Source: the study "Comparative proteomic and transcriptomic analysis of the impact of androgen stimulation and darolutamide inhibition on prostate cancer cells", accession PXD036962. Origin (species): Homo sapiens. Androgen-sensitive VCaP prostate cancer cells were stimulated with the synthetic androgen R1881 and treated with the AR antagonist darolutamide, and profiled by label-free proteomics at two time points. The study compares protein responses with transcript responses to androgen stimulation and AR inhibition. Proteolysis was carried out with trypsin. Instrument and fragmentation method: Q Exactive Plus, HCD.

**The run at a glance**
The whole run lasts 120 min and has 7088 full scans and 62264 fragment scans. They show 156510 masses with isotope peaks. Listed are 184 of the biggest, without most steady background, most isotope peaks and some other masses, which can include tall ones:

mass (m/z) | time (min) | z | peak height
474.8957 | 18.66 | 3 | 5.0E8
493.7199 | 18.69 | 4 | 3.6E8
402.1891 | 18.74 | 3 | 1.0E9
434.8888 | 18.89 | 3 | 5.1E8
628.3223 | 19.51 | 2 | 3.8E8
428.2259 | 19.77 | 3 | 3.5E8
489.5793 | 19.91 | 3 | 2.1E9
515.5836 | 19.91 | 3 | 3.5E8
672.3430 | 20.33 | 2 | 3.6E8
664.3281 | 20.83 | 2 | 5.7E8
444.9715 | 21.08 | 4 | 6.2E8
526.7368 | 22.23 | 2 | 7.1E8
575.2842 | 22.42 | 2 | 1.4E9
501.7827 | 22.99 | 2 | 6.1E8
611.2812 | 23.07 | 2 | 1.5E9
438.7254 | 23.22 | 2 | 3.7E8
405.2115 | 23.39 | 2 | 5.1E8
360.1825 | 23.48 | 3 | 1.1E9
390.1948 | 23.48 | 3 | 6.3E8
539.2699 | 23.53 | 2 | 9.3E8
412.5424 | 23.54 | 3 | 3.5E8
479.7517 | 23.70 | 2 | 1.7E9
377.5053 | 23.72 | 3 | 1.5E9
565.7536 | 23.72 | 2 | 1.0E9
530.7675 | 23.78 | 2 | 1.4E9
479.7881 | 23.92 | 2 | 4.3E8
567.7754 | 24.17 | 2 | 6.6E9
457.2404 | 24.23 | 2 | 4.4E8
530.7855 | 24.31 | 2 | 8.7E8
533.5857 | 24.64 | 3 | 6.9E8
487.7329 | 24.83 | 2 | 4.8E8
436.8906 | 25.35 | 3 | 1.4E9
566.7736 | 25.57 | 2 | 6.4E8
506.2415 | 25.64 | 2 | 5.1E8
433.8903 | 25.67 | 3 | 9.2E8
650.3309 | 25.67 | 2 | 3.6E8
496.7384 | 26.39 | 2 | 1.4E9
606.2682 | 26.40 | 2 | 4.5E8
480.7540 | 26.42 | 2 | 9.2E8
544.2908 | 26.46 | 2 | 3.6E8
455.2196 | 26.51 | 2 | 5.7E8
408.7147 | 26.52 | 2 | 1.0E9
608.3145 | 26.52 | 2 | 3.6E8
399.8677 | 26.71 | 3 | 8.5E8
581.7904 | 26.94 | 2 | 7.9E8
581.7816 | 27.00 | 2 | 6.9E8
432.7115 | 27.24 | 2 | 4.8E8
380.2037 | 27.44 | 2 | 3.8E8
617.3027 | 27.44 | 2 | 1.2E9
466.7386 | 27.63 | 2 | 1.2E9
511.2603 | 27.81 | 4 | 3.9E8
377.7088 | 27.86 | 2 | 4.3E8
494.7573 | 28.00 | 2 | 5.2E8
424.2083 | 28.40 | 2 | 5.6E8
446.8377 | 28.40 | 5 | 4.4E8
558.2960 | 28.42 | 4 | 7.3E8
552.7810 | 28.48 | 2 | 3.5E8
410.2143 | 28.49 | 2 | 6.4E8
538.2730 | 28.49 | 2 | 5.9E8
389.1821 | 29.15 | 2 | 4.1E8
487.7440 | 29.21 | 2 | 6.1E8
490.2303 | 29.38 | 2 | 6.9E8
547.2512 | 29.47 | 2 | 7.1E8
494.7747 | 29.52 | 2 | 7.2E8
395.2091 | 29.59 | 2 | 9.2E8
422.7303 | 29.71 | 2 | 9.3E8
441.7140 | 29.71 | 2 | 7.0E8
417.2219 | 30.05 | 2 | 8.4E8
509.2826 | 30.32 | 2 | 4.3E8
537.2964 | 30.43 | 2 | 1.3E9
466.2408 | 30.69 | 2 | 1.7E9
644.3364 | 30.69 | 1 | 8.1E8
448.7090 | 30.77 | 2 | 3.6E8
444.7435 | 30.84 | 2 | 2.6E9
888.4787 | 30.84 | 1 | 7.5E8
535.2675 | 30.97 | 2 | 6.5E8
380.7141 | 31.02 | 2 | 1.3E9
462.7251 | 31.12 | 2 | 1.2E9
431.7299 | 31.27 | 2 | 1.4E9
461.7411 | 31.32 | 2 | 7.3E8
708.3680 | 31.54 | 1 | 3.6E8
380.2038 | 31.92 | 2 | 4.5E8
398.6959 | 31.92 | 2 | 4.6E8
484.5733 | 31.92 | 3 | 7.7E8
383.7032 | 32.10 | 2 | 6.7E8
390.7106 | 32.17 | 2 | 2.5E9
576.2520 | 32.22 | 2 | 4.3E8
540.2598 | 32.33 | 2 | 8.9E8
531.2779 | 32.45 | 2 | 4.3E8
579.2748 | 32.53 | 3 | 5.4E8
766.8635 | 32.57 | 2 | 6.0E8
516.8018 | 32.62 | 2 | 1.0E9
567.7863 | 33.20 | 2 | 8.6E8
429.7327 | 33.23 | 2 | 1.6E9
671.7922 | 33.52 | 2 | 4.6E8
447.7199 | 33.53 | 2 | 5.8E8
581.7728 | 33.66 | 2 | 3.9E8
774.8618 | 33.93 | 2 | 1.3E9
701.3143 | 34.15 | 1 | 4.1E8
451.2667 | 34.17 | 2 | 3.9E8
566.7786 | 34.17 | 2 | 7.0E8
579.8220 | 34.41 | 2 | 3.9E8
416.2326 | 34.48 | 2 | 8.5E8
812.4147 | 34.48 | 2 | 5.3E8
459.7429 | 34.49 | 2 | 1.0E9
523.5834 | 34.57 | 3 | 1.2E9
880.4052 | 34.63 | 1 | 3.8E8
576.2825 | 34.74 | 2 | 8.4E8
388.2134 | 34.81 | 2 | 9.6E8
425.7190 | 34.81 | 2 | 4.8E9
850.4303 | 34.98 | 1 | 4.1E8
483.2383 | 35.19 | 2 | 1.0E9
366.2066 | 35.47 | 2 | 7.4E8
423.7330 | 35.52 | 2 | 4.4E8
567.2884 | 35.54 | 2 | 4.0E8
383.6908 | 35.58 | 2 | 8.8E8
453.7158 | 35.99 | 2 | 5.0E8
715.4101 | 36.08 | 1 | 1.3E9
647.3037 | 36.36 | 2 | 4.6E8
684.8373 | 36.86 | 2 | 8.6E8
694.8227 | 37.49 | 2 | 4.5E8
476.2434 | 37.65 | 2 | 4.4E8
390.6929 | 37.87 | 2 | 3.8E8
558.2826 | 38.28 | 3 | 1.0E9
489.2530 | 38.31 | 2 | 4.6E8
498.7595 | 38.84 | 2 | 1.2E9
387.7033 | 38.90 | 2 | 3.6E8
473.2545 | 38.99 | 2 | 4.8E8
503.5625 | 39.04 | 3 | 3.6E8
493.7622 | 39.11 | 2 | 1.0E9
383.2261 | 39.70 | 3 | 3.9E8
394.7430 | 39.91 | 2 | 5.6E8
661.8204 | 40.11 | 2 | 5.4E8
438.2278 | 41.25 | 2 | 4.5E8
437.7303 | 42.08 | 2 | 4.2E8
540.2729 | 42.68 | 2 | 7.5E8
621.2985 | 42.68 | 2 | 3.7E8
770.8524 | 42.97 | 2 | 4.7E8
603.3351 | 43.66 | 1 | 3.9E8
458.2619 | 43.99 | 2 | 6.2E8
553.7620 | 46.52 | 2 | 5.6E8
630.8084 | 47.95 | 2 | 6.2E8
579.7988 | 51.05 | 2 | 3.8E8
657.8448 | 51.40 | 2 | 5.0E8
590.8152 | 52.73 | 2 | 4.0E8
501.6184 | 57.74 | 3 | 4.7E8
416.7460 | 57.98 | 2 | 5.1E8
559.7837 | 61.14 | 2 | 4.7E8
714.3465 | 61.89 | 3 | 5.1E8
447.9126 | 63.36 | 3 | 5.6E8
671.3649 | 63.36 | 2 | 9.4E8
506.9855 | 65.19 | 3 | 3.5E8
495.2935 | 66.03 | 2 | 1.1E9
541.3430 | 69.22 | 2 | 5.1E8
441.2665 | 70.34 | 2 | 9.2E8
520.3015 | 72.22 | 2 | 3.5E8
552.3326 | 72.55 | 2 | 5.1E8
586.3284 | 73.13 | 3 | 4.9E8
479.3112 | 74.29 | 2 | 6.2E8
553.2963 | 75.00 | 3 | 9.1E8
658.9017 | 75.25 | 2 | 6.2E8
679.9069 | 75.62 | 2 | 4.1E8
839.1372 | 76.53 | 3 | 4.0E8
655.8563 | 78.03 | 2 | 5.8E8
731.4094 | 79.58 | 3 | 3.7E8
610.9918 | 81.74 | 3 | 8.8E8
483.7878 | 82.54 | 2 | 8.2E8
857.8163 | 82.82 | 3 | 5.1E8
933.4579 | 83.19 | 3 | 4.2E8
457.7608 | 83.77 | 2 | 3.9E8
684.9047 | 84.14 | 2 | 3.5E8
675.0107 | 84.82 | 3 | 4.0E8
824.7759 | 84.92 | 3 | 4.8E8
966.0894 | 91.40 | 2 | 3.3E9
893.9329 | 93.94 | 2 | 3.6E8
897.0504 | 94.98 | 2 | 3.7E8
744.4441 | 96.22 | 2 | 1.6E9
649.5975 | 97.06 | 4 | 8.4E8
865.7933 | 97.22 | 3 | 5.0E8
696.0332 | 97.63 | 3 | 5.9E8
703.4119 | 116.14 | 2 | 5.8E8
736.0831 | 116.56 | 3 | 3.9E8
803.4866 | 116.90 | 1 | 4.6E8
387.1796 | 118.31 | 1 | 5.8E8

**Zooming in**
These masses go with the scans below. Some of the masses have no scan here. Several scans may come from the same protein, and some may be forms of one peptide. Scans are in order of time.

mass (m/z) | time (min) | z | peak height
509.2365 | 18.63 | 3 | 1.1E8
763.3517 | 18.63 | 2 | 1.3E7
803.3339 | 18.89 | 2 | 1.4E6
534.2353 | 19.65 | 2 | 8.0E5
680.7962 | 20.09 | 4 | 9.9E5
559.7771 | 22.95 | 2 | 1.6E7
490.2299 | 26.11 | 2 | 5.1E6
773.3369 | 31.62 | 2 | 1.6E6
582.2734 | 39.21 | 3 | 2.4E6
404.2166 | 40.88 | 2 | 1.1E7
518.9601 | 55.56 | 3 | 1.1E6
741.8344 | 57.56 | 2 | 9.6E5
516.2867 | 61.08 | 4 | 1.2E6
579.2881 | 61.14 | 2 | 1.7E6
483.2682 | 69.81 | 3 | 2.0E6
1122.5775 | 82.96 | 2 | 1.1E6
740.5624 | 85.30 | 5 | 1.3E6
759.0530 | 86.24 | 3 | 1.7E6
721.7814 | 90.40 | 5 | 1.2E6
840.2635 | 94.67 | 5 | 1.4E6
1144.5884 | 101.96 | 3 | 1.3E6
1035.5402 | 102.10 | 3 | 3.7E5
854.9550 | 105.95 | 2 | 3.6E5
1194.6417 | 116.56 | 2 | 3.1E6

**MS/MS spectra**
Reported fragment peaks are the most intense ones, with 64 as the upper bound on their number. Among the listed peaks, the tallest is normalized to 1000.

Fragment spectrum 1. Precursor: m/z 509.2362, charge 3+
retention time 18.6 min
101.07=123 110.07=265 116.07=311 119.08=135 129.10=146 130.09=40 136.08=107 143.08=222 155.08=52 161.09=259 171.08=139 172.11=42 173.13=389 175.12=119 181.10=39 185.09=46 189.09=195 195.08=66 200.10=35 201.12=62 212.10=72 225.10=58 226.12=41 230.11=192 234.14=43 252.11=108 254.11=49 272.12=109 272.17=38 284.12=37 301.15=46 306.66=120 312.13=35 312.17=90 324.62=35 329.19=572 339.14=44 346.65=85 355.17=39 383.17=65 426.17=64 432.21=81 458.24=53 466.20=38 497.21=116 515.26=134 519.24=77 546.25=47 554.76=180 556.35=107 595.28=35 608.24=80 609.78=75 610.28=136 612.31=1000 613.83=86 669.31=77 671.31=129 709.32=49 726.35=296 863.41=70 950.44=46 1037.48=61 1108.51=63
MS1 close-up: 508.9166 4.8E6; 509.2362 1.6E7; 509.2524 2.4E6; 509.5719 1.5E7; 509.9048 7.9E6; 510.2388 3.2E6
Assignment: STTQASSHNPGEPGR
Probability: 0.99
Fragment matches: y6+ at 612.31; y3+ at 329.19; y7+ at 726.35; imm(H) at 110.07; a2+ at 161.09; b2+ at 189.09; TQ internal at 230.11; y11++ at 554.76; b2-H2O+ at 171.08; y12-NH3++ at 610.28; y5+ at 515.26; imm(Q) at 101.07; y6++ at 306.66; y1+ at 175.12; b3-H2O+ at 272.12; HN internal at 252.11; y3-NH3+ at 312.17; y8++ at 432.21; y10++ at 519.24; y13++ at 669.31; y12-H2O++ at 609.78; NP internal at 212.10; y8+ at 863.41; ASSH internal at 383.17; SSHN internal at 426.17; y11+ at 1108.51; y10+ at 1037.48; SH internal at 225.10; y4+ at 458.24; PG internal at 155.08; y7-NH3+ at 709.32; y11-NH3++ at 546.25; y9+ at 950.44; TQA internal at 301.15; SHN internal at 339.14; QA-CO internal at 172.11; PGE internal at 284.12; QA internal at 200.10; y6-NH3+ at 595.28; SSH internal at 312.13

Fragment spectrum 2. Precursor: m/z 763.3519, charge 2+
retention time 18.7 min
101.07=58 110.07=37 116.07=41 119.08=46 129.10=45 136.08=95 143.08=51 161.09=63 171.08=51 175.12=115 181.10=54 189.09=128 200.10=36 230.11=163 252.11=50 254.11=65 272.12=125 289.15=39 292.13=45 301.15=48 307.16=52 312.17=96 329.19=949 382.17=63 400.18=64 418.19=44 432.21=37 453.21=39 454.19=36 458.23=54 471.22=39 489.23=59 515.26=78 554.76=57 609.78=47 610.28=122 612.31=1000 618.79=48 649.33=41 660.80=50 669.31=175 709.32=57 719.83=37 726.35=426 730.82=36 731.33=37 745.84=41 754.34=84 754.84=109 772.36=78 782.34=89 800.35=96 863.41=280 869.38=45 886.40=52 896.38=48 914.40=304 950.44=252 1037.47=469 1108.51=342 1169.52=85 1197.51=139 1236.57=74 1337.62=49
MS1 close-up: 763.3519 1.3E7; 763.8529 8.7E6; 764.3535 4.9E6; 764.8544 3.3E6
Same neutral mass as scan 1, at another charge and at about the same time. Shared peaks include that scan's y7+, y8+, y8++, y9+, y10+, y11+, y11++ and y13++.
Assignment: STTQASSHNPGEPGR
Probability: 0.99
Fragment matches: y6+ at 612.31; y3+ at 329.19; y10+ at 1037.47; y7+ at 726.35; y11+ at 1108.51; b9+ at 914.40; y8+ at 863.41; y9+ at 950.44; y13++ at 669.31; TQ internal at 230.11; b12+ at 1197.51; b2+ at 189.09; b3-H2O+ at 272.12; y12-NH3++ at 610.28; y1+ at 175.12; precursor-NH3++ at 754.84; b8+ at 800.35; y3-NH3+ at 312.17; b8-H2O+ at 782.34; a12+ at 1169.52; precursor-H2O++ at 754.34; y5+ at 515.26; a8+ at 772.36; y12+ at 1236.57; b4-H2O+ at 400.18; a2+ at 161.09; b5+ at 489.23; imm(Q) at 101.07; y11++ at 554.76; y7-NH3+ at 709.32; y4+ at 458.23; a9+ at 886.40; b2-H2O+ at 171.08; y13-NH3++ at 660.80; HN internal at 252.11; y13+ at 1337.62; y12++ at 618.79; TQA internal at 301.15; b9-H2O+ at 896.38; y12-H2O++ at 609.78; b4+ at 418.19; b5-H2O+ at 471.22; y14++ at 719.83; imm(H) at 110.07; y8++ at 432.21; QA internal at 200.10

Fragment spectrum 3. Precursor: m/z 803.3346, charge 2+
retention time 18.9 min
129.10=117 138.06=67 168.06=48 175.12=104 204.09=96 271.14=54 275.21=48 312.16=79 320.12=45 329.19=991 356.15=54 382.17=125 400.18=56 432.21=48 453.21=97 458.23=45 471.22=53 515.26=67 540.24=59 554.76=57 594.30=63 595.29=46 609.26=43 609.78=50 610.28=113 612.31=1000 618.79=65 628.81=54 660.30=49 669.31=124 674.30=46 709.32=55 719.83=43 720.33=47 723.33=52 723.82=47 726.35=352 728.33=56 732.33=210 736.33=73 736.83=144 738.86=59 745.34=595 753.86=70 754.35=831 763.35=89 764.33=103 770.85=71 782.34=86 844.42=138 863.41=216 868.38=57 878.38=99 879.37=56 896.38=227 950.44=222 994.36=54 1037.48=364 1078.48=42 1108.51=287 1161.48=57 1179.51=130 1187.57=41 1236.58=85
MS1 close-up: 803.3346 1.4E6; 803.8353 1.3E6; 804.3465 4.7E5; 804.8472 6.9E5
Relative to scan 2, this peptide measures about 79.97 Da heavier. The peaks in common include scan 2's y9+, y10+, y11+, y11++, y12+, y12++, y13++ and y14++. Moved by the same mass: that scan's b9+ to 994.36.
Assignment: S(+79.97)TTQASSHNPGEPGR
Probability: 0.95
Fragment matches: y6+ at 612.31; y3+ at 329.19; precursor-H3PO4++ at 754.35; y10+ at 1037.48; y7+ at 726.35; y11+ at 1108.51; b9-H3PO4+ at 896.38; y9+ at 950.44; y8+ at 863.41; b12-H3PO4+ at 1179.51; y13++ at 669.31; y12-NH3++ at 610.28; y1+ at 175.12; b8-H3PO4+ at 782.34; y12+ at 1236.58; y3-NH3+ at 312.16; y5+ at 515.26; y12++ at 618.79; y6-H2O+ at 594.30; y11++ at 554.76; b4-H3PO4+ at 400.18; b9+ at 994.36; b5-H3PO4+ at 471.22; y12-H2O++ at 609.78; y13-H2O++ at 660.30; y8++ at 432.21; y14++ isotope at 720.33; y4+ at 458.23; y14++ at 719.83

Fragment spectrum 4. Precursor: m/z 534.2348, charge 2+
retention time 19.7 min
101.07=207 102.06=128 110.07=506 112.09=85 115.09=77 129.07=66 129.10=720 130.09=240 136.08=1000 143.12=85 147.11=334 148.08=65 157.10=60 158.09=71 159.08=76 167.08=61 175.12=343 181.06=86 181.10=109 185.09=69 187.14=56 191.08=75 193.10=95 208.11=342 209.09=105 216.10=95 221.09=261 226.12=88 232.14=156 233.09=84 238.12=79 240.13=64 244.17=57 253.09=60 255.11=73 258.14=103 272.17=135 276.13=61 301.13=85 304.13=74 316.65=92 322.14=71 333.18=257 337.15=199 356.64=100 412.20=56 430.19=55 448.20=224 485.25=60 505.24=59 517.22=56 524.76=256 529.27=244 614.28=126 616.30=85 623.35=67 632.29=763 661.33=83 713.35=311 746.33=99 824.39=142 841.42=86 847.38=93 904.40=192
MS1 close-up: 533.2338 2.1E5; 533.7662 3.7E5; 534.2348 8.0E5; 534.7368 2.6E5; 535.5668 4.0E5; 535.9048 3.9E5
Assignment: YGTNPSN(+0.98)GEK
Probability: 0.98
Fragment matches: imm(Y) at 136.08; y6+ at 632.29; y1-H2O+ at 129.10; y1+ at 147.11; b2+ at 221.09; y3+ at 333.18; y1-NH3+ at 130.09; y4+ at 448.20; y9+ at 904.40; imm(E) at 102.06; y6-H2O+ at 614.28; y2-H2O+ at 258.14; y7+ at 746.33; a2+ at 193.10; TN internal at 216.10; y8+ at 847.38; y6++ at 316.65; GT internal at 159.08; b3-H2O+ at 304.13; b3+ at 322.14; PS internal at 185.09; PS-H2O internal at 167.08; PS-CO internal at 157.10; y5-H2O+ at 517.22; y4-H2O+ at 430.19

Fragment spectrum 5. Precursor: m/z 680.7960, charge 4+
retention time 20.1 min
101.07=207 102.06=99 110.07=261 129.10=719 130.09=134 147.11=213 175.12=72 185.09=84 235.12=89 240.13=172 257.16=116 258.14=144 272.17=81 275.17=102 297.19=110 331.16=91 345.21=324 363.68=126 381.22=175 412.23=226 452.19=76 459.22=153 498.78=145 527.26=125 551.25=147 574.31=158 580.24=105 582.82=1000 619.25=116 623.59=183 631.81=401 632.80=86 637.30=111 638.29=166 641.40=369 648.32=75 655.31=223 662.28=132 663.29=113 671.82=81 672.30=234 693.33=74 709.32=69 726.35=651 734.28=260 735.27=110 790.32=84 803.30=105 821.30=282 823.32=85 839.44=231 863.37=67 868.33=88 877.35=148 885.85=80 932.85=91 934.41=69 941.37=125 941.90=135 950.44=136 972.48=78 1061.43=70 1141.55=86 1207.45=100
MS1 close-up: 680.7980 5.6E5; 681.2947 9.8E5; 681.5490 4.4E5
Assignment: KSDGAC(+57.02)DSPSSDKEN(+0.98)SSQIAQDHQK
Probability: 0.95
Fragment matches: y1-H2O+ at 129.10; y6+ at 726.35; b8+ at 821.30; imm(H) at 110.07; b7+ at 734.28; y7+ at 839.44; y3+ at 412.23; y5+ at 655.31; y1+ at 147.11; imm(Q) at 101.07; y5-NH3+ at 638.29; b5+ at 459.22; b17++ at 877.35; y2-NH3+ at 258.14; y17++ at 950.44; y1-NH3+ at 130.09; y6++ at 363.68; y4+ at 527.26; b18++ at 941.37; y2-H2O+ at 257.16; b6+ at 619.25; y5-H2O+ at 637.30; b8-H2O+ at 803.30; y2+ at 275.17; b12+ at 1207.45; imm(E) at 102.06; b3+ at 331.16; b18-NH3++ at 932.85; b17-H2O++ at 868.33; y10+ at 1141.55; SP internal at 185.09; b15++ at 790.32; AQDH internal at 452.19; y12++ at 693.33; y6-NH3+ at 709.32

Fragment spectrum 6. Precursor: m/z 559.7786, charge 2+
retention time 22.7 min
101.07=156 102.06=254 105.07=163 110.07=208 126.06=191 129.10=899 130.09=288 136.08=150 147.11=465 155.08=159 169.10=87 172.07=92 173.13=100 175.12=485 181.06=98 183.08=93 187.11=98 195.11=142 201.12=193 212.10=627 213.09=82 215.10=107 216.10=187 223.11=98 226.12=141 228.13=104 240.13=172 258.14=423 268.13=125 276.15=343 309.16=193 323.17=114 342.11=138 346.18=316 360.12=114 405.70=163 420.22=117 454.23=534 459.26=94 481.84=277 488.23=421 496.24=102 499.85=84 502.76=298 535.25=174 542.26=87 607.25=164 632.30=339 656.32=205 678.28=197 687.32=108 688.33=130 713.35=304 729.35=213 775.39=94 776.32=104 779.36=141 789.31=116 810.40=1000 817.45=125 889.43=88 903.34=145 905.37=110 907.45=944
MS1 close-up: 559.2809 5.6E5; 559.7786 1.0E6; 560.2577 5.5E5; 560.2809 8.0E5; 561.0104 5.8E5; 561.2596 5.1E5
Assignment: GGPPPGPAPDEK
Probability: 0.99
Fragment matches: y8+ at 810.40; y9+ at 907.45; y1-H2O+ at 129.10; b3+ at 212.10; y9++ at 454.23; y1+ at 147.11; y2-H2O+ at 258.14; y4+ at 488.23; y2+ at 276.15; y7+ at 713.35; y10++ at 502.76; y1-NH3+ at 130.09; imm(E) at 102.06; y6+ at 656.32; b4+ at 309.16; PGPAPD internal at 535.25; y8++ at 405.70; GP internal at 155.08; PP internal at 195.11; GPA internal at 226.12; PPGPA internal at 420.22; PGPA internal at 323.17; PA internal at 169.10; PD internal at 213.09

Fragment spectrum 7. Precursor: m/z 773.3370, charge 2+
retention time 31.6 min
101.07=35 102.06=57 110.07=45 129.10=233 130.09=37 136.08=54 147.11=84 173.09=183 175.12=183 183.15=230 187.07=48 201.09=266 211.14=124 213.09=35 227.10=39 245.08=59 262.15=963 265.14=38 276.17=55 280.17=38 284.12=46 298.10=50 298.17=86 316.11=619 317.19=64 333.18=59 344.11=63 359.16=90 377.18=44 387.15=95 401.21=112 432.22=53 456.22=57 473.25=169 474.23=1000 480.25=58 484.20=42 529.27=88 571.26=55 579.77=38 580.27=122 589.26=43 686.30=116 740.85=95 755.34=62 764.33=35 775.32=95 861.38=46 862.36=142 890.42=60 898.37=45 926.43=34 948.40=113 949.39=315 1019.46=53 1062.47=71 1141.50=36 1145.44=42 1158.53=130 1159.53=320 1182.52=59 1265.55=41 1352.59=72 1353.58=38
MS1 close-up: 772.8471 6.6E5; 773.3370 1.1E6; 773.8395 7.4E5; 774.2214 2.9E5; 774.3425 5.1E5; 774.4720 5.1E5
Assignment: AEDAPLSSGEDPN(+0.98)SR
Probability: 0.99
Fragment matches: y4+ at 474.23; y2+ at 262.15; b3+ at 316.11; y11+ at 1159.53; y9+ at 949.39; b2+ at 201.09; PL-CO internal at 183.15; y1+ at 175.12; a2+ at 173.09; y8+ at 862.36; PL internal at 211.14; y11++ at 580.27; y7+ at 775.32; b4+ at 387.15; a4+ at 359.16; PLS internal at 298.17; y10+ at 1062.47; ED internal at 245.08; y4-H2O+ at 456.22; imm(E) at 102.06; y11-H2O++ at 571.26; b3-H2O+ at 298.10; DA internal at 187.07; DAP internal at 284.12; y3+ at 377.18; y5+ at 589.26; b5+ at 484.20; PLS-H2O internal at 280.17; y11-H2O+ at 1141.50; DP internal at 213.09; precursor-H2O++ at 764.33

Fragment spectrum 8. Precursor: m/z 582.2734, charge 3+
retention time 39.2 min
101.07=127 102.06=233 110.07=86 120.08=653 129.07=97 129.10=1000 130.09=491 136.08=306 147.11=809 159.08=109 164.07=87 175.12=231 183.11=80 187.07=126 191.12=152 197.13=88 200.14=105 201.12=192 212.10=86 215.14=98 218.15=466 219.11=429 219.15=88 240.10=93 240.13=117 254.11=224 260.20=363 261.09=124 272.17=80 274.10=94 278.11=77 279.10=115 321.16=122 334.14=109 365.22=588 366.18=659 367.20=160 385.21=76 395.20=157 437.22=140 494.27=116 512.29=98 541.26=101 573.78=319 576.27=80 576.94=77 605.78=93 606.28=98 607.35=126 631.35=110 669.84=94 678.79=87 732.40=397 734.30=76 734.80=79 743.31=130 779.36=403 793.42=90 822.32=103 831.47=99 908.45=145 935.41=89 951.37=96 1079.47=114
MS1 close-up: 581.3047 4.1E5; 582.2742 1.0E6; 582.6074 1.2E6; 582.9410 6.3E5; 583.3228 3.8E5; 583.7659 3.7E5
Assignment: (+27.99)-YSQKEDRYEEEIK
Probability: 0.85
Fragment matches: y1-H2O+ at 129.10; y1+ at 147.11; y1-NH3+ at 130.09; y2+ at 260.20; imm(Y) at 136.08; imm(E) at 102.06; b11++ at 743.31; imm(Q) at 101.07; b2-H2O+ at 261.09; b2+ at 279.10; y8++ at 541.26; y9++ isotope at 606.28; y10++ at 669.84; y9++ at 605.78; b7+ at 935.41; b10++ at 678.79; a1+ at 164.07; precursor-H2O+++ at 576.27; b11-NH3++ at 734.80; b11-H2O++ at 734.30

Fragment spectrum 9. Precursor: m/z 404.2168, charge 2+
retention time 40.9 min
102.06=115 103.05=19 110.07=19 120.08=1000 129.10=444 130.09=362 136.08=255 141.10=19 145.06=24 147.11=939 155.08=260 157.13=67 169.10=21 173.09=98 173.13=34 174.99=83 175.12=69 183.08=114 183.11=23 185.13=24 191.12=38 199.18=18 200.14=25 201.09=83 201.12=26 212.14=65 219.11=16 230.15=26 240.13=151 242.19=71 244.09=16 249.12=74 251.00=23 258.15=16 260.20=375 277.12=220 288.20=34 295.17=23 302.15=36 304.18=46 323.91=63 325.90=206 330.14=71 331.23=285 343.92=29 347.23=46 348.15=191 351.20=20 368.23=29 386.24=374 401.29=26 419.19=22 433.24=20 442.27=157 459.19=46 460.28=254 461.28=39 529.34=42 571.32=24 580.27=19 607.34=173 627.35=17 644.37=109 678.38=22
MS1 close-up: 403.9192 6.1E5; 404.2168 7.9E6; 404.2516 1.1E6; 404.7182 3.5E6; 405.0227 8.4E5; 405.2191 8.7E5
Assignment: EAFEAIK
Probability: 0.50
Could also be: EAFEALK (0.50)
Fragment matches, assuming the first: imm(F) at 120.08; y1+ at 147.11; y1-H2O+ at 129.10; y2+ at 260.20; y1-NH3+ at 130.09; y3+ at 331.23; y4+ at 460.28; FE internal at 277.12; b3+ at 348.15; y5+ at 607.34; y4-H2O+ at 442.27; a1+ at 102.06; b2-H2O+ at 183.08; a2+ at 173.09; b2+ at 201.09; FE-CO internal at 249.12; y2-H2O+ at 242.19; b3-H2O+ at 330.14; AI-CO internal at 157.13; y5++ at 304.18; b4-H2O+ at 459.19; AF-CO internal at 191.12; AI internal at 185.13; y5-H2O++ at 295.17; AFEA internal at 419.19; y6+ at 678.38; AF internal at 219.11

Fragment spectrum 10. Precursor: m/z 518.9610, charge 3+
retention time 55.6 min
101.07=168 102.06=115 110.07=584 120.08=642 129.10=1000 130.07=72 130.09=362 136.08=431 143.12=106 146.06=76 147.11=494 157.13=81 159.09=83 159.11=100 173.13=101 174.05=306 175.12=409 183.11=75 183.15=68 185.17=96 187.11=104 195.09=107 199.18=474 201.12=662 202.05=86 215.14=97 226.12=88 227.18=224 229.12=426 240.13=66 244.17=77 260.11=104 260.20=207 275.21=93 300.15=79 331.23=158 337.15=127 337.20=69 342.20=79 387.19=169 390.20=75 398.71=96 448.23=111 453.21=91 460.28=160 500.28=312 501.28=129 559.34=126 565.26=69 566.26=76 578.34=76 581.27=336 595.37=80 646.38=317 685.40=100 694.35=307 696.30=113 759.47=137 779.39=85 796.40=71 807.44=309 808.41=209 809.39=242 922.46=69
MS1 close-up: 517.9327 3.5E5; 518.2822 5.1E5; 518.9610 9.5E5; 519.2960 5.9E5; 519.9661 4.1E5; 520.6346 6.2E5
Assignment: KAHQLW(+31.99)LSVEALK
Probability: 0.90
Fragment matches: y1-H2O+ at 129.10; imm(H) at 110.07; y1+ at 147.11; y1-NH3+ at 130.09; y6+ at 646.38; y2+ at 260.20; imm(Q) at 101.07; y4+ at 460.28; y3+ at 331.23; y7+ at 759.47; y5+ at 559.34; imm(E) at 102.06; b4-NH3+ at 448.23; b6++ at 398.71; b6-NH3+ at 779.39; imm(W) at 159.09; VEA internal at 300.15; b5+ at 578.34; b6-NH3++ at 390.20; b2-NH3+ at 183.11; b6+ at 796.40; b3+ at 337.20

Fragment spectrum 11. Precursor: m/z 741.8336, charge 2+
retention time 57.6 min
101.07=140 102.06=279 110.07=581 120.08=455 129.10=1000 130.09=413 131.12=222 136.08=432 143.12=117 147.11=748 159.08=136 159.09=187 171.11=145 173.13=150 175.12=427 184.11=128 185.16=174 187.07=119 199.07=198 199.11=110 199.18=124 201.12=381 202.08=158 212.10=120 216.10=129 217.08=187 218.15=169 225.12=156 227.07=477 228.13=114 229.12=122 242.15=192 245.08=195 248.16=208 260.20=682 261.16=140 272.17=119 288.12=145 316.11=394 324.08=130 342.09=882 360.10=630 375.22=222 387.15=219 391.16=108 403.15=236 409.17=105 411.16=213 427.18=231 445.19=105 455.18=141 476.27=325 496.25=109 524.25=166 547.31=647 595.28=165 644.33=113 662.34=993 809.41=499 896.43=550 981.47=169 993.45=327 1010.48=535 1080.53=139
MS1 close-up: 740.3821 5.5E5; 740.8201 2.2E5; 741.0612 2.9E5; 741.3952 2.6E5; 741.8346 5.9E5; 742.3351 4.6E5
Assignment: EDDLNSFN(+0.98)ATDLK
Probability: 0.99
Fragment matches: y1-H2O+ at 129.10; y6+ at 662.34; b3-H2O+ at 342.09; y1+ at 147.11; y2+ at 260.20; y5+ at 547.31; b3+ at 360.10; y8+ at 896.43; y9+ at 1010.48; y7+ at 809.41; b2-H2O+ at 227.07; imm(F) at 120.08; y1-NH3+ at 130.09; DL-CO internal at 201.12; y9-NH3+ at 993.45; y4+ at 476.27; a1+ at 102.06; N(+0.98)ATD internal at 403.15; y3+ at 375.22; b2+ at 245.08; a2+ at 217.08; NS internal at 202.08; N(+0.98)AT internal at 288.12; b4-H2O+ at 455.18; N(+0.98)A-CO internal at 159.08; DL internal at 229.12; N(+0.98)A internal at 187.07; LN internal at 228.13; y6-H2O+ at 644.33

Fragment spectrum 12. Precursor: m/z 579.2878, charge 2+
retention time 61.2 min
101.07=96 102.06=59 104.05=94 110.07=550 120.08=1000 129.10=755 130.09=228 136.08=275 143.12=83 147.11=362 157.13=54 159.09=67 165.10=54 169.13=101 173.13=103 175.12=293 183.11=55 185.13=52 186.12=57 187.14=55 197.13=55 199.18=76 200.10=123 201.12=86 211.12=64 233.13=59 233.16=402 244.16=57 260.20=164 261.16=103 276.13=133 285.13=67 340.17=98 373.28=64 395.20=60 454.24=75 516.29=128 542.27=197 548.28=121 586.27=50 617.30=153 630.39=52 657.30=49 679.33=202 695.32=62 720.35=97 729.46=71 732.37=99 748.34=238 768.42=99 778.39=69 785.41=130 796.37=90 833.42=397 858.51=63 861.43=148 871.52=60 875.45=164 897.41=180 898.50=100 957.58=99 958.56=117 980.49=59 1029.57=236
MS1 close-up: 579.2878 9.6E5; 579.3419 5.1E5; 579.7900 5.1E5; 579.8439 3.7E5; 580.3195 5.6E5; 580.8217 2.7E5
Assignment: LFTTM(+15.99)ELMR
Probability: 0.98
Fragment matches: imm(F) at 120.08; a2+ at 233.16; y7-CH4SO+ at 833.42; y1+ at 175.12; y7+ at 897.41; y4+ at 548.28; b2+ at 261.16; y6-CH4SO+ at 732.37; imm(M) at 104.05; y6+ at 796.37; y5+ at 695.32; y8-CH4SO+ at 980.49; imm(E) at 102.06

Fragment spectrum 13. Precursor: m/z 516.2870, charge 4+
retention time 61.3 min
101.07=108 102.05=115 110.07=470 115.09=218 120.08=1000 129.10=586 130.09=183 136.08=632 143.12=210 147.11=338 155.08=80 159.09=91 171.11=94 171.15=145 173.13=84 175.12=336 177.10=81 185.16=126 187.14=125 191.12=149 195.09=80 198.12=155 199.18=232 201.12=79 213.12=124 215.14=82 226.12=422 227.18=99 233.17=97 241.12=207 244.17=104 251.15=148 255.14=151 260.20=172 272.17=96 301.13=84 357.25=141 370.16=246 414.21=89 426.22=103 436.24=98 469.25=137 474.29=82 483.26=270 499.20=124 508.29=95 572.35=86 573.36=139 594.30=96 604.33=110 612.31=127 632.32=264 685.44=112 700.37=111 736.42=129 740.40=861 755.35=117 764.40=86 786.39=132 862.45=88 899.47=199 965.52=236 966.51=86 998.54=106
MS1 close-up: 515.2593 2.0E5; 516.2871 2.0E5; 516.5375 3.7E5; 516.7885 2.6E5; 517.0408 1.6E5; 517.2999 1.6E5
Assignment: AFLHYPGLVVPQPQRPDK
Probability: 0.90
Fragment matches: imm(F) at 120.08; y6+ at 740.40; imm(Y) at 136.08; y1-H2O+ at 129.10; imm(H) at 110.07; PQ internal at 226.12; y1+ at 147.11; y8++ at 483.26; b5+ at 632.32; y8+ at 965.52; GL-CO internal at 143.12; b8+ at 899.47; y1-NH3+ at 130.09; PQ-CO internal at 198.12; a2+ at 191.12; LH internal at 251.15; b4+ at 469.25; b7+ at 786.39; a5+ at 604.33; imm(Q) at 101.07; b9+ at 998.54; y7-NH3++ at 426.22; PQRPD internal at 594.30; GL internal at 171.11; LHY internal at 414.21; HY internal at 301.13; PG internal at 155.08
Another precursor seems to contribute: KYHISALYVVDLK/3 at m/z 516.97, with y2+ at 260.20; y4+ at 474.29; y5+ at 573.36; b6+ at 700.37; y6+ at 736.42

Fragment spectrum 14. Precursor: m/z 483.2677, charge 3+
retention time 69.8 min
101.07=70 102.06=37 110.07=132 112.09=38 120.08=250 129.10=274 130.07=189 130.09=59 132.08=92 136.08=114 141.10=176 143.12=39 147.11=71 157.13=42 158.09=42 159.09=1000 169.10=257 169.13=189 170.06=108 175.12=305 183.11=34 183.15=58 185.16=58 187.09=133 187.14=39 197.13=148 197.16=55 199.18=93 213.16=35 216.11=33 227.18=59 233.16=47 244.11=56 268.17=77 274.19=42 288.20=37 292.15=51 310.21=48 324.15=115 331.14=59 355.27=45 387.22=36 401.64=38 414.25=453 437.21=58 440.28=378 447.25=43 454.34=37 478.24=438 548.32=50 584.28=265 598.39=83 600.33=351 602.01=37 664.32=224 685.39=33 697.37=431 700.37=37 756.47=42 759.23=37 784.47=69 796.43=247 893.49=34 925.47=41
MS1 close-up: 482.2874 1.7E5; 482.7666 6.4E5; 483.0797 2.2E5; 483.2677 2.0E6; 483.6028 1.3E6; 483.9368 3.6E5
Assignment: KLLVSGWWGM(+15.99)VR
Probability: 0.99
Fragment matches: imm(W) at 159.09; y4-CH4SO+ at 414.25; y4+ at 478.24; y5-CH4SO+ at 600.33; y1+ at 175.12; y5+ at 664.32; b3-H2O++ at 169.13; y5-NH3++ at 324.15; b6+ at 598.39; b7+ at 784.47; SGW internal at 331.14; b3+ at 355.27; y1-NH3+ at 158.09; y2+ at 274.19; imm(R-NH3) at 112.09; b4+ at 454.34

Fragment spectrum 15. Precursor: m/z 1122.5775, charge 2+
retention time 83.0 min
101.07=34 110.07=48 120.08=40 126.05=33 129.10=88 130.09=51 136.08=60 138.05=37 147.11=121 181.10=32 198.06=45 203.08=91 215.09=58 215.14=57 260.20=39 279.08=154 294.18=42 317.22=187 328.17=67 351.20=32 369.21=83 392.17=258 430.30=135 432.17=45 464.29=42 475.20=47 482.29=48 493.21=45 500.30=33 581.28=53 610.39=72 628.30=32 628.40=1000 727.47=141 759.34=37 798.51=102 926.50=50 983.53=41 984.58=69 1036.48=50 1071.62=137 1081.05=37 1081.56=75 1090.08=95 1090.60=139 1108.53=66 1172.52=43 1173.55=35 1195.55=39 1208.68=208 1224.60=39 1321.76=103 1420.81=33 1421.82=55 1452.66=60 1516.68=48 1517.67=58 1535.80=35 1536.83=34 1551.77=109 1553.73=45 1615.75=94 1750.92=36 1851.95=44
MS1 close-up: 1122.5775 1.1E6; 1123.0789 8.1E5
Assignment: M(+15.99)MITSQDVLHSWAVPTLGLK picked at isotope +1
Probability: 0.25
Could also be: MM(+15.99)ITSQ(+0.98)DVLHSWAVPTLGLK (0.20); M(+15.99)MITSQ(+0.98)DVLHSWAVPTLGLK (0.20)
Fragment matches, assuming the first: y6+ at 628.40; b3+ at 392.17; y11+ at 1208.68; y3+ at 317.22; b2+ at 279.08; y7+ at 727.47; y10+ at 1071.62; y4+ at 430.30; y1+ at 147.11; b14-CH4SO+ at 1551.77; y12+ at 1321.76; y8+ at 798.51; precursor-CH4SO++ at 1090.08; b14+ at 1615.75; y1-H2O+ at 129.10; AVPT internal at 369.21; y6-H2O+ at 610.39; y9+ at 984.58; b3-CH4SO+ at 328.17; b2-CH4SO+ at 215.09; b13+ isotope at 1517.67; IT internal at 215.14; y1-NH3+ at 130.09; y17++ at 926.50; b13+ at 1516.68; imm(H) at 110.07; b4-H2O+ at 475.20; TSQD internal at 432.17; b4+ at 493.21; y2+ at 260.20; imm(Q) at 101.07

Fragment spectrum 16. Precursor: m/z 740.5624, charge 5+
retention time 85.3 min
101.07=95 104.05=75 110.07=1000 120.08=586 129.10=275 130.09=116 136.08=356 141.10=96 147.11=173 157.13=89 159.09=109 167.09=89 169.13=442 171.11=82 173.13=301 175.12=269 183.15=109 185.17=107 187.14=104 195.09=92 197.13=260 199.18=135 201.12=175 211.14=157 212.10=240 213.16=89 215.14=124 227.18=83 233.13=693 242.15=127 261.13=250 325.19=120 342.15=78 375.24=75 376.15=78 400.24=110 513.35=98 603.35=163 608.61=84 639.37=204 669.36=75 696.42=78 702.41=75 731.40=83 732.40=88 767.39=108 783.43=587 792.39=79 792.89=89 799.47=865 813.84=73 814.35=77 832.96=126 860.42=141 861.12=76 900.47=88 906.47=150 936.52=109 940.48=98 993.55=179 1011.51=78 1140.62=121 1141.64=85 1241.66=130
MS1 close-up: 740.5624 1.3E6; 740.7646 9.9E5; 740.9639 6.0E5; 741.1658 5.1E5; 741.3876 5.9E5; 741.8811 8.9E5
Assignment: M(+15.99)LDSGADYLHLDVMDGHFVPNITFGHPVVESLR picked at isotope +1
Probability: 0.85
Fragment matches: imm(H) at 110.07; y7+ at 799.47; a2+ at 233.13; y14++ at 783.43; imm(F) at 120.08; imm(Y) at 136.08; SL-CO internal at 173.13; y1+ at 175.12; b2-CH4SO+ at 197.13; b2+ at 261.13; PN internal at 212.10; y9+ at 993.55; SL internal at 201.12; y5+ at 603.35; y11+ at 1241.66; y15++ at 832.96; IT internal at 215.14; y10+ at 1140.62; PNI internal at 325.19; y7++ at 400.24; y8+ at 936.52; IT-CO internal at 187.14; GH internal at 195.09; GH-CO internal at 167.09; b3+ at 376.15; GHF internal at 342.15; y6+ at 702.41; y3+ at 375.24; y18+++ at 669.36; imm(M) at 104.05

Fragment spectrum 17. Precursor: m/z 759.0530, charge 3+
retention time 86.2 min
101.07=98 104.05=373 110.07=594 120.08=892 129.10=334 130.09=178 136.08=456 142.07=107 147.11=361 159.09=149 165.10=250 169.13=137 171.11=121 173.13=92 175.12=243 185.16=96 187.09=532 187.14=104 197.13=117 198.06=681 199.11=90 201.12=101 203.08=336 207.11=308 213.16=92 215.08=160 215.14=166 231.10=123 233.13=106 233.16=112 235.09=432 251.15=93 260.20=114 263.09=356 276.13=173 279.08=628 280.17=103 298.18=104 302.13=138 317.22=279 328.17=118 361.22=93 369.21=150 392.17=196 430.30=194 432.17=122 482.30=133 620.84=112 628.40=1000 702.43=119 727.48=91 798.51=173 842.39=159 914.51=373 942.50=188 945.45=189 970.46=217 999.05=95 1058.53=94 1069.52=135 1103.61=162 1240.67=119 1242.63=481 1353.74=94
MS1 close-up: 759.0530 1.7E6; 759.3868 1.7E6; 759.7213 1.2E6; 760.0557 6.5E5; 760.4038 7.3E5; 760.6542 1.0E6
Assignment: MM(+15.99)ITSQDVLHSW(+31.99)AVPTLGLK
Probability: 0.55
Could also be: M(+15.99)MITSQDVLHSW(+31.99)AVPTLGLK (0.35)
Fragment matches, assuming the first: y6+ at 628.40; b2+ at 279.08; imm(H) at 110.07; imm(M) at 104.05; y1+ at 147.11; y1-H2O+ at 129.10; y3+ at 317.22; b3+ at 392.17; y4+ at 430.30; y17++ at 942.50; y1-NH3+ at 130.09; y8+ at 798.51; y10+ at 1103.61; b2-CH4SO+ at 215.08; AVPT internal at 369.21; imm(W) at 159.09; PTLGL internal at 482.30; TSQD internal at 432.17; y11+ at 1240.67; b3-CH4SO+ at 328.17; y2+ at 260.20; y11++ at 620.84; VPT internal at 298.18; VPT-H2O internal at 280.17; imm(Q) at 101.07; y18++ at 999.05

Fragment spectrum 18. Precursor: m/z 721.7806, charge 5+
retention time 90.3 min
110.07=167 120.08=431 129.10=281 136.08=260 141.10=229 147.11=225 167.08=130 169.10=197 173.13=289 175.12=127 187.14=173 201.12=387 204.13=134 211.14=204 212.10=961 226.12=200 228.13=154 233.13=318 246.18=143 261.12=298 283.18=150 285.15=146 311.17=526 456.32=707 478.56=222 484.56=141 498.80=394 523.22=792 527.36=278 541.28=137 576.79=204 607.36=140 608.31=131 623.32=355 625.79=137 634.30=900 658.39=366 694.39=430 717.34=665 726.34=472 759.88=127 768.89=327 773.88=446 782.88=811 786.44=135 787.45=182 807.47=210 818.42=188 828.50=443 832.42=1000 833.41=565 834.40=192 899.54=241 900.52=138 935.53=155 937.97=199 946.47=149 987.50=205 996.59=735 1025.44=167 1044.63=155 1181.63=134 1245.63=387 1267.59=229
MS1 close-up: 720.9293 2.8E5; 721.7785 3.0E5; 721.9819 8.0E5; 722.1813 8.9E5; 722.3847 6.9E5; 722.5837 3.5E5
Assignment: RQGPPHINHDDPSLVPNVPYFDLPAGLMAPLVK
Probability: 0.99
Fragment matches: b15++ at 832.42; PN internal at 212.10; b11++ at 634.30; b14++ at 782.88; PYFD internal at 523.22; y10+ at 996.59; y4+ at 456.32; b13-H2O++ at 717.34; VPN internal at 311.17; b13++ at 726.34; b14-H2O++ at 773.88; y8+ at 828.50; imm(F) at 120.08; y10++ at 498.80; SL internal at 201.12; y6+ at 658.39; PY-CO internal at 233.13; PY internal at 261.12; SL-CO internal at 173.13; y1-H2O+ at 129.10; y5+ at 527.36; imm(Y) at 136.08; y9+ at 899.54; PA-CO internal at 141.10; b11+ at 1267.59; y1+ at 147.11; b18++ at 987.50; b10++ at 576.79; LP internal at 211.14; PAG internal at 226.12; b17++ at 937.97; PA internal at 169.10; imm(H) at 110.07; IN internal at 228.13; y2+ at 246.18; b13+++ at 484.56; PAGLMA internal at 541.28; b11-NH3++ at 625.79; b7+ at 786.44

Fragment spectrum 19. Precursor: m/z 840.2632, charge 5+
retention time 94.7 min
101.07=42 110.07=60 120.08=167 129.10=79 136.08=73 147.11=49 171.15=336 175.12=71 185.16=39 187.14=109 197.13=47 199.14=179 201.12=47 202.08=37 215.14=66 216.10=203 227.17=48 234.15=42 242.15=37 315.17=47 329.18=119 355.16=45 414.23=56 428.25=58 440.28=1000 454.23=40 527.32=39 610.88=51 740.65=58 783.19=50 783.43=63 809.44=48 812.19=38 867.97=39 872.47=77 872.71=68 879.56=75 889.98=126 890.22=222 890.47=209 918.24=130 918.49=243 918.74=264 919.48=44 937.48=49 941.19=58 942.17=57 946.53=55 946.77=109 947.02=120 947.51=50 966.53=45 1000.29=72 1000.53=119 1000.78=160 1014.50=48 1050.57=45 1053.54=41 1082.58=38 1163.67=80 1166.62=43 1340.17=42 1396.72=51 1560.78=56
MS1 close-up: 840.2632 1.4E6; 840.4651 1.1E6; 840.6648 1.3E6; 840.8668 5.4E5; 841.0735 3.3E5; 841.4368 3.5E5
Assignment: VVSQLLAELDGLHSTQDVFVIGATNRPDLLDPALLRPGR picked at isotope +1
Probability: 0.55
Fragment matches: y8++ at 440.28; a2+ at 171.15; b2+ at 199.14; imm(F) at 120.08; SQL internal at 329.18; y8+ at 879.56; y1+ at 175.12; imm(H) at 110.07; VSQL internal at 428.25; y26+++ at 941.19; b4+ at 414.23; y11++ at 610.88; VSQ internal at 315.17; b10-H2O+ at 1050.57; y18++ at 966.53; imm(Q) at 101.07; b5+ at 527.32; IGA internal at 242.15

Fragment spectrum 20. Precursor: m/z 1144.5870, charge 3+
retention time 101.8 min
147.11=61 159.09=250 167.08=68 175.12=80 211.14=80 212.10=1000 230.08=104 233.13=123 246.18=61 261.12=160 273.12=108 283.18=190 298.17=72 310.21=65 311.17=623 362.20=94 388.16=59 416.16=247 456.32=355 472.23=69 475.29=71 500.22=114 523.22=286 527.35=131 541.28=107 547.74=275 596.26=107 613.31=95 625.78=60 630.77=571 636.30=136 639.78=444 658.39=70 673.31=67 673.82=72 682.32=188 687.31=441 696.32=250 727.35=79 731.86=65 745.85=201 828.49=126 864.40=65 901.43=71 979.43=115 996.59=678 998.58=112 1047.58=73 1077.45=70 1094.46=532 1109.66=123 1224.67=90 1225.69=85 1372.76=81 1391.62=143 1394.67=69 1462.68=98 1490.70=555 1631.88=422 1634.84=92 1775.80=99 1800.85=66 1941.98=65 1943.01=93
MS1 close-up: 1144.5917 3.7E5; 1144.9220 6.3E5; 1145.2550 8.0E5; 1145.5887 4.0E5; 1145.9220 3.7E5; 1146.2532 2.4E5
Against scan 18, the neutral mass is about 173.13 Da lighter. Shared peaks include that scan's y1+, y2+, y4+, y5+, y6+, y8+ and y10+. Shifted by that mass, divided by the ion's charge: scan 18's b7+ to 613.31 (b6+ here), b11+ to 1094.46 (b10+ here), b11++ to 547.74 (b10++ here), b13++ to 639.78 (b12++ here), b14++ to 696.32 (b13++ here).
Assignment: (-17.03)-QGPPHINHDDPSLVPNVPYFDLPAGLMAPLVK
Probability: 0.99
Fragment matches: PN internal at 212.10; y10+ at 996.59; VPN internal at 311.17; b12-H2O++ at 630.77; b14+ at 1490.70; b10+ at 1094.46; b12++ at 639.78; b13-H2O++ at 687.31; y15+ at 1631.88; y4+ at 456.32; PYFD internal at 523.22; b10++ at 547.74; b13++ at 696.32; b14++ at 745.85; PY internal at 261.12; b13+ at 1391.62; PYFDL internal at 636.30; y5+ at 527.35; y8+ at 828.49; PY-CO internal at 233.13; y11+ at 1109.66; b9+ at 979.43; b5+ at 500.22; b11++ at 596.26; PAGLMA internal at 541.28; b6+ at 613.31; LP internal at 211.14; b7+ at 727.35; PSL internal at 298.17; b10-NH3+ at 1077.45; y6+ at 658.39; a5+ at 472.23; b17+ at 1800.85; LVP internal at 310.21; b8+ at 864.40; y1+ at 147.11; y2+ at 246.18
Another precursor seems to contribute: DNWVSFM(+15.99)DTMLQMSILGSAK/2 at m/z 1145.53, with b2+ at 230.08; y4+ at 362.20; b3+ at 416.16; y5+ at 475.29; y10+ at 1047.58

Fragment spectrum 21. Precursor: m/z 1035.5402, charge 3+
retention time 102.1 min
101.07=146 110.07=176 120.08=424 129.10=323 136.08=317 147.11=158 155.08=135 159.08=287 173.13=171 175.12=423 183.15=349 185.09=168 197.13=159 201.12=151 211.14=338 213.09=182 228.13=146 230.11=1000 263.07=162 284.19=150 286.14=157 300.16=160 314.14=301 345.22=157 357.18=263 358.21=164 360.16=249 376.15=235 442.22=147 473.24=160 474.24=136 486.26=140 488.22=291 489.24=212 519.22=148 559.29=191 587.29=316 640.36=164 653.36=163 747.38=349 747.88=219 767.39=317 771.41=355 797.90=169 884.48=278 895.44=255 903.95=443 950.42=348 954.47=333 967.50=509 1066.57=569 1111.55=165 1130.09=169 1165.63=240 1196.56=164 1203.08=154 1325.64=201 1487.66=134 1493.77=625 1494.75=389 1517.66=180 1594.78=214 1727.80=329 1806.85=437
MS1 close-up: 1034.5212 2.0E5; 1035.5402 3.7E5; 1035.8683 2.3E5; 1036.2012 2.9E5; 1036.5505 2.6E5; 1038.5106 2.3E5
Assignment: MGVEAVIALLEATPDTPAC(+57.02)VVSLNGNHAVR
Probability: 0.99
Fragment matches: y14+ at 1493.77; y10+ at 1066.57; y9+ at 967.50; y17++ at 903.95; y1+ at 175.12; b8+ at 771.41; y14++ at 747.38; y18++ at 954.47; y7+ at 767.39; b6+ at 587.29; TPD internal at 314.14; b5+ at 488.22; b9+ at 884.48; GVEA internal at 357.18; y17-NH3++ at 895.44; y11+ at 1165.63; y15+ at 1594.78; imm(H) at 110.07; y15++ at 797.90; y6+ at 653.36; VEA internal at 300.16; GVE internal at 286.14; y3+ at 345.22; AVI internal at 284.19

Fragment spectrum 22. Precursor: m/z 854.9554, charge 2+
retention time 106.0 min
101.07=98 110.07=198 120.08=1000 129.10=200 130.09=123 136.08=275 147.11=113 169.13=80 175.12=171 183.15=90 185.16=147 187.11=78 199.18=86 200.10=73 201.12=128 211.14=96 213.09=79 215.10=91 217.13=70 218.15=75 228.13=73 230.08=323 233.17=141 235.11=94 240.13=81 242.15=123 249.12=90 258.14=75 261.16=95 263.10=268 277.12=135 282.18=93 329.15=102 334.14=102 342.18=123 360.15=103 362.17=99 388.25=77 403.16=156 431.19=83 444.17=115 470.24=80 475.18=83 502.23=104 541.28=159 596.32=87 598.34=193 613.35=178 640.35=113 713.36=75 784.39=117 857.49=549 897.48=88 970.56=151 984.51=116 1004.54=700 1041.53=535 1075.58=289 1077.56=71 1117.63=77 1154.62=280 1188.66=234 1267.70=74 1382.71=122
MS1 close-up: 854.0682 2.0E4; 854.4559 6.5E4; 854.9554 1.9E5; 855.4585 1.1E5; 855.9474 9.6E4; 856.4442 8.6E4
Assignment: VDFETFLPMLQAVAK
Probability: 0.98
Fragment matches: imm(F) at 120.08; y8+ at 857.49; y1-H2O+ at 129.10; PMLQA internal at 541.28; y9+ at 970.56; y2-NH3+ at 201.12; LPM internal at 342.18; AVA internal at 242.15; y1-NH3+ at 130.09; y1+ at 147.11; PMLQAV internal at 640.35; b3+ at 362.17; imm(Q) at 101.07; b2+ at 215.10; PMLQ internal at 470.24; a2+ at 187.11; y4+ at 388.25; y10+ at 1117.63; y2+ at 218.15
Another precursor seems to contribute: DNVDLLGSLADLYFR/2 at m/z 855.94, with y1+ at 175.12; b2+ at 230.08; b3+ at 329.15; b4+ at 444.17; y4+ at 598.34; y6+ at 784.39; y7+ at 897.48; y8+ at 984.51; y9+ at 1041.53; y10+ at 1154.62; y11+ at 1267.70

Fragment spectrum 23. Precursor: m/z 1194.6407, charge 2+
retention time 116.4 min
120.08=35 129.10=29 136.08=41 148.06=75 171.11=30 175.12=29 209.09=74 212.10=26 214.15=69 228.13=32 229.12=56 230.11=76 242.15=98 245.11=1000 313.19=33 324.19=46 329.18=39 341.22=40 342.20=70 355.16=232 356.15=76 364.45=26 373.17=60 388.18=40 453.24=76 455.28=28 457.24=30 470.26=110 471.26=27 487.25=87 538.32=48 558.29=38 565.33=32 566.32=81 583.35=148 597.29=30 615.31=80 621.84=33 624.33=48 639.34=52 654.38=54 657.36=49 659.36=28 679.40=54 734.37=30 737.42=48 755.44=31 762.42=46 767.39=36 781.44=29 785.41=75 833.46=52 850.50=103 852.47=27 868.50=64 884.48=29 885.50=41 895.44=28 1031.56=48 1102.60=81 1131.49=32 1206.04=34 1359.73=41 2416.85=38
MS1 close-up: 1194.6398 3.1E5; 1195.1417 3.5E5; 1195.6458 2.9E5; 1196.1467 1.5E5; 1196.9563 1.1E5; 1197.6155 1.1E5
Assignment: QIVEILTAYASAVGIGTTQVQPE
Probability: 0.99
Fragment matches: y2+ at 245.11; y3-H2O+ at 355.16; b5+ at 583.35; b4+ at 470.26; b8-H2O+ at 850.50; b2+ at 242.15; b5-NH3+ at 566.32; b10+ at 1102.60; TQ internal at 230.11; b4-NH3+ at 453.24; y3-NH3+ at 356.15; y1+ at 148.06; IVE internal at 342.20; a2+ at 214.15; b8+ at 868.50; y3+ at 373.17; VE internal at 229.12; b6-NH3+ at 679.40; b9+ at 1031.56; b3-NH3+ at 324.19; imm(Y) at 136.08; b13+ at 1359.73; b3+ at 341.22; GTTQ internal at 388.18; TQV internal at 329.18; QV internal at 228.13; b5-H2O+ at 565.33; TQVQ internal at 457.24; AV internal at 171.11; IVEI internal at 455.28; TQ-H2O internal at 212.10

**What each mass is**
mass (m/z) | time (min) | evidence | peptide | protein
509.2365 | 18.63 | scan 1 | STTQASSHNPGEPGR | SARG
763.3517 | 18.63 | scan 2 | STTQASSHNPGEPGR | SARG
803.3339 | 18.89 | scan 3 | S(+79.97)TTQASSHNPGEPGR | SARG
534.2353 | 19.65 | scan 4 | YGTNPSN(+0.98)GEK | PPIL2
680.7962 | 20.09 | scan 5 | KSDGAC(+57.02)DSPSSDKEN(+0.98)SSQIAQDHQK | BAZ1B
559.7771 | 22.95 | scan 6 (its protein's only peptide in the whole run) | GGPPPGPAPDEK | LENG1 (rests on one peptide)
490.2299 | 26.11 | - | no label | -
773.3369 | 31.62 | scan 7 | AEDAPLSSGEDPN(+0.98)SR | SARG
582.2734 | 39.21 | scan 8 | (+27.99)-YSQKEDRYEEEIK | TPM1
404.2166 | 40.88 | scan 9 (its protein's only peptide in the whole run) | EAFEAIK (I or L uncertain) | MYOG (or a close relative) (rests on one peptide)
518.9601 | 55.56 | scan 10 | KAHQLW(+31.99)LSVEALK | IMMT
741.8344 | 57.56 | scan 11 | EDDLNSFN(+0.98)ATDLK | LTA4H
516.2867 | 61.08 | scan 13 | AFLHYPGLVVPQPQRPDK | ERF
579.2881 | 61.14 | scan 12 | LFTTM(+15.99)ELMR | PSMD12
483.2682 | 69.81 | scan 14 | KLLVSGWWGM(+15.99)VR | TM7SF2
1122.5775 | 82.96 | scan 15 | M(+15.99)MITSQDVLHSWAVPTLGLK picked at isotope +1 (only a guess) | MT-CO2, if the peptide is right
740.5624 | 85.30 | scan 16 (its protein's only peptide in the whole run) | M(+15.99)LDSGADYLHLDVMDGHFVPNITFGHPVVESLR picked at isotope +1 | RPE (or a close relative) (rests on one peptide)
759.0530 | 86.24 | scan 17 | MM(+15.99)ITSQDVLHSW(+31.99)AVPTLGLK (site uncertain) | MT-CO2
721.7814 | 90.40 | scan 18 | RQGPPHINHDDPSLVPNVPYFDLPAGLMAPLVK | CHERP
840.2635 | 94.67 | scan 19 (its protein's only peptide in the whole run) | VVSQLLAELDGLHSTQDVFVIGATNRPDLLDPALLRPGR picked at isotope +1 (uncertain) | PEX6, if the peptide is right (rests on one peptide)
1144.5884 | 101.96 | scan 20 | (-17.03)-QGPPHINHDDPSLVPNVPYFDLPAGLMAPLVK | CHERP
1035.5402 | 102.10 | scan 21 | MGVEAVIALLEATPDTPAC(+57.02)VVSLNGNHAVR | PFKP
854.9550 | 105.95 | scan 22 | VDFETFLPMLQAVAK | MYL6B
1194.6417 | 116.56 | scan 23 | QIVEILTAYASAVGIGTTQVQPE | IMMT

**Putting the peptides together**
- Scans 1, 2, 3 and 7: 2 peptides of Specifically androgen-regulated gene protein (SARG, Q9BW04). These scans cover residues 149-163 and 275-289 of its 601 residues.
- Scans 10 and 23: 2 peptides of MICOS complex subunit MIC60 (IMMT, Q16891). These scans cover residues 565-577 and 736-758 of its 758 residues.
- Scans 18 and 20: 2 peptides of Calcium homeostasis endoplasmic reticulum protein (CHERP, Q8IWX8). These scans cover residues 628-660 of its 916 residues.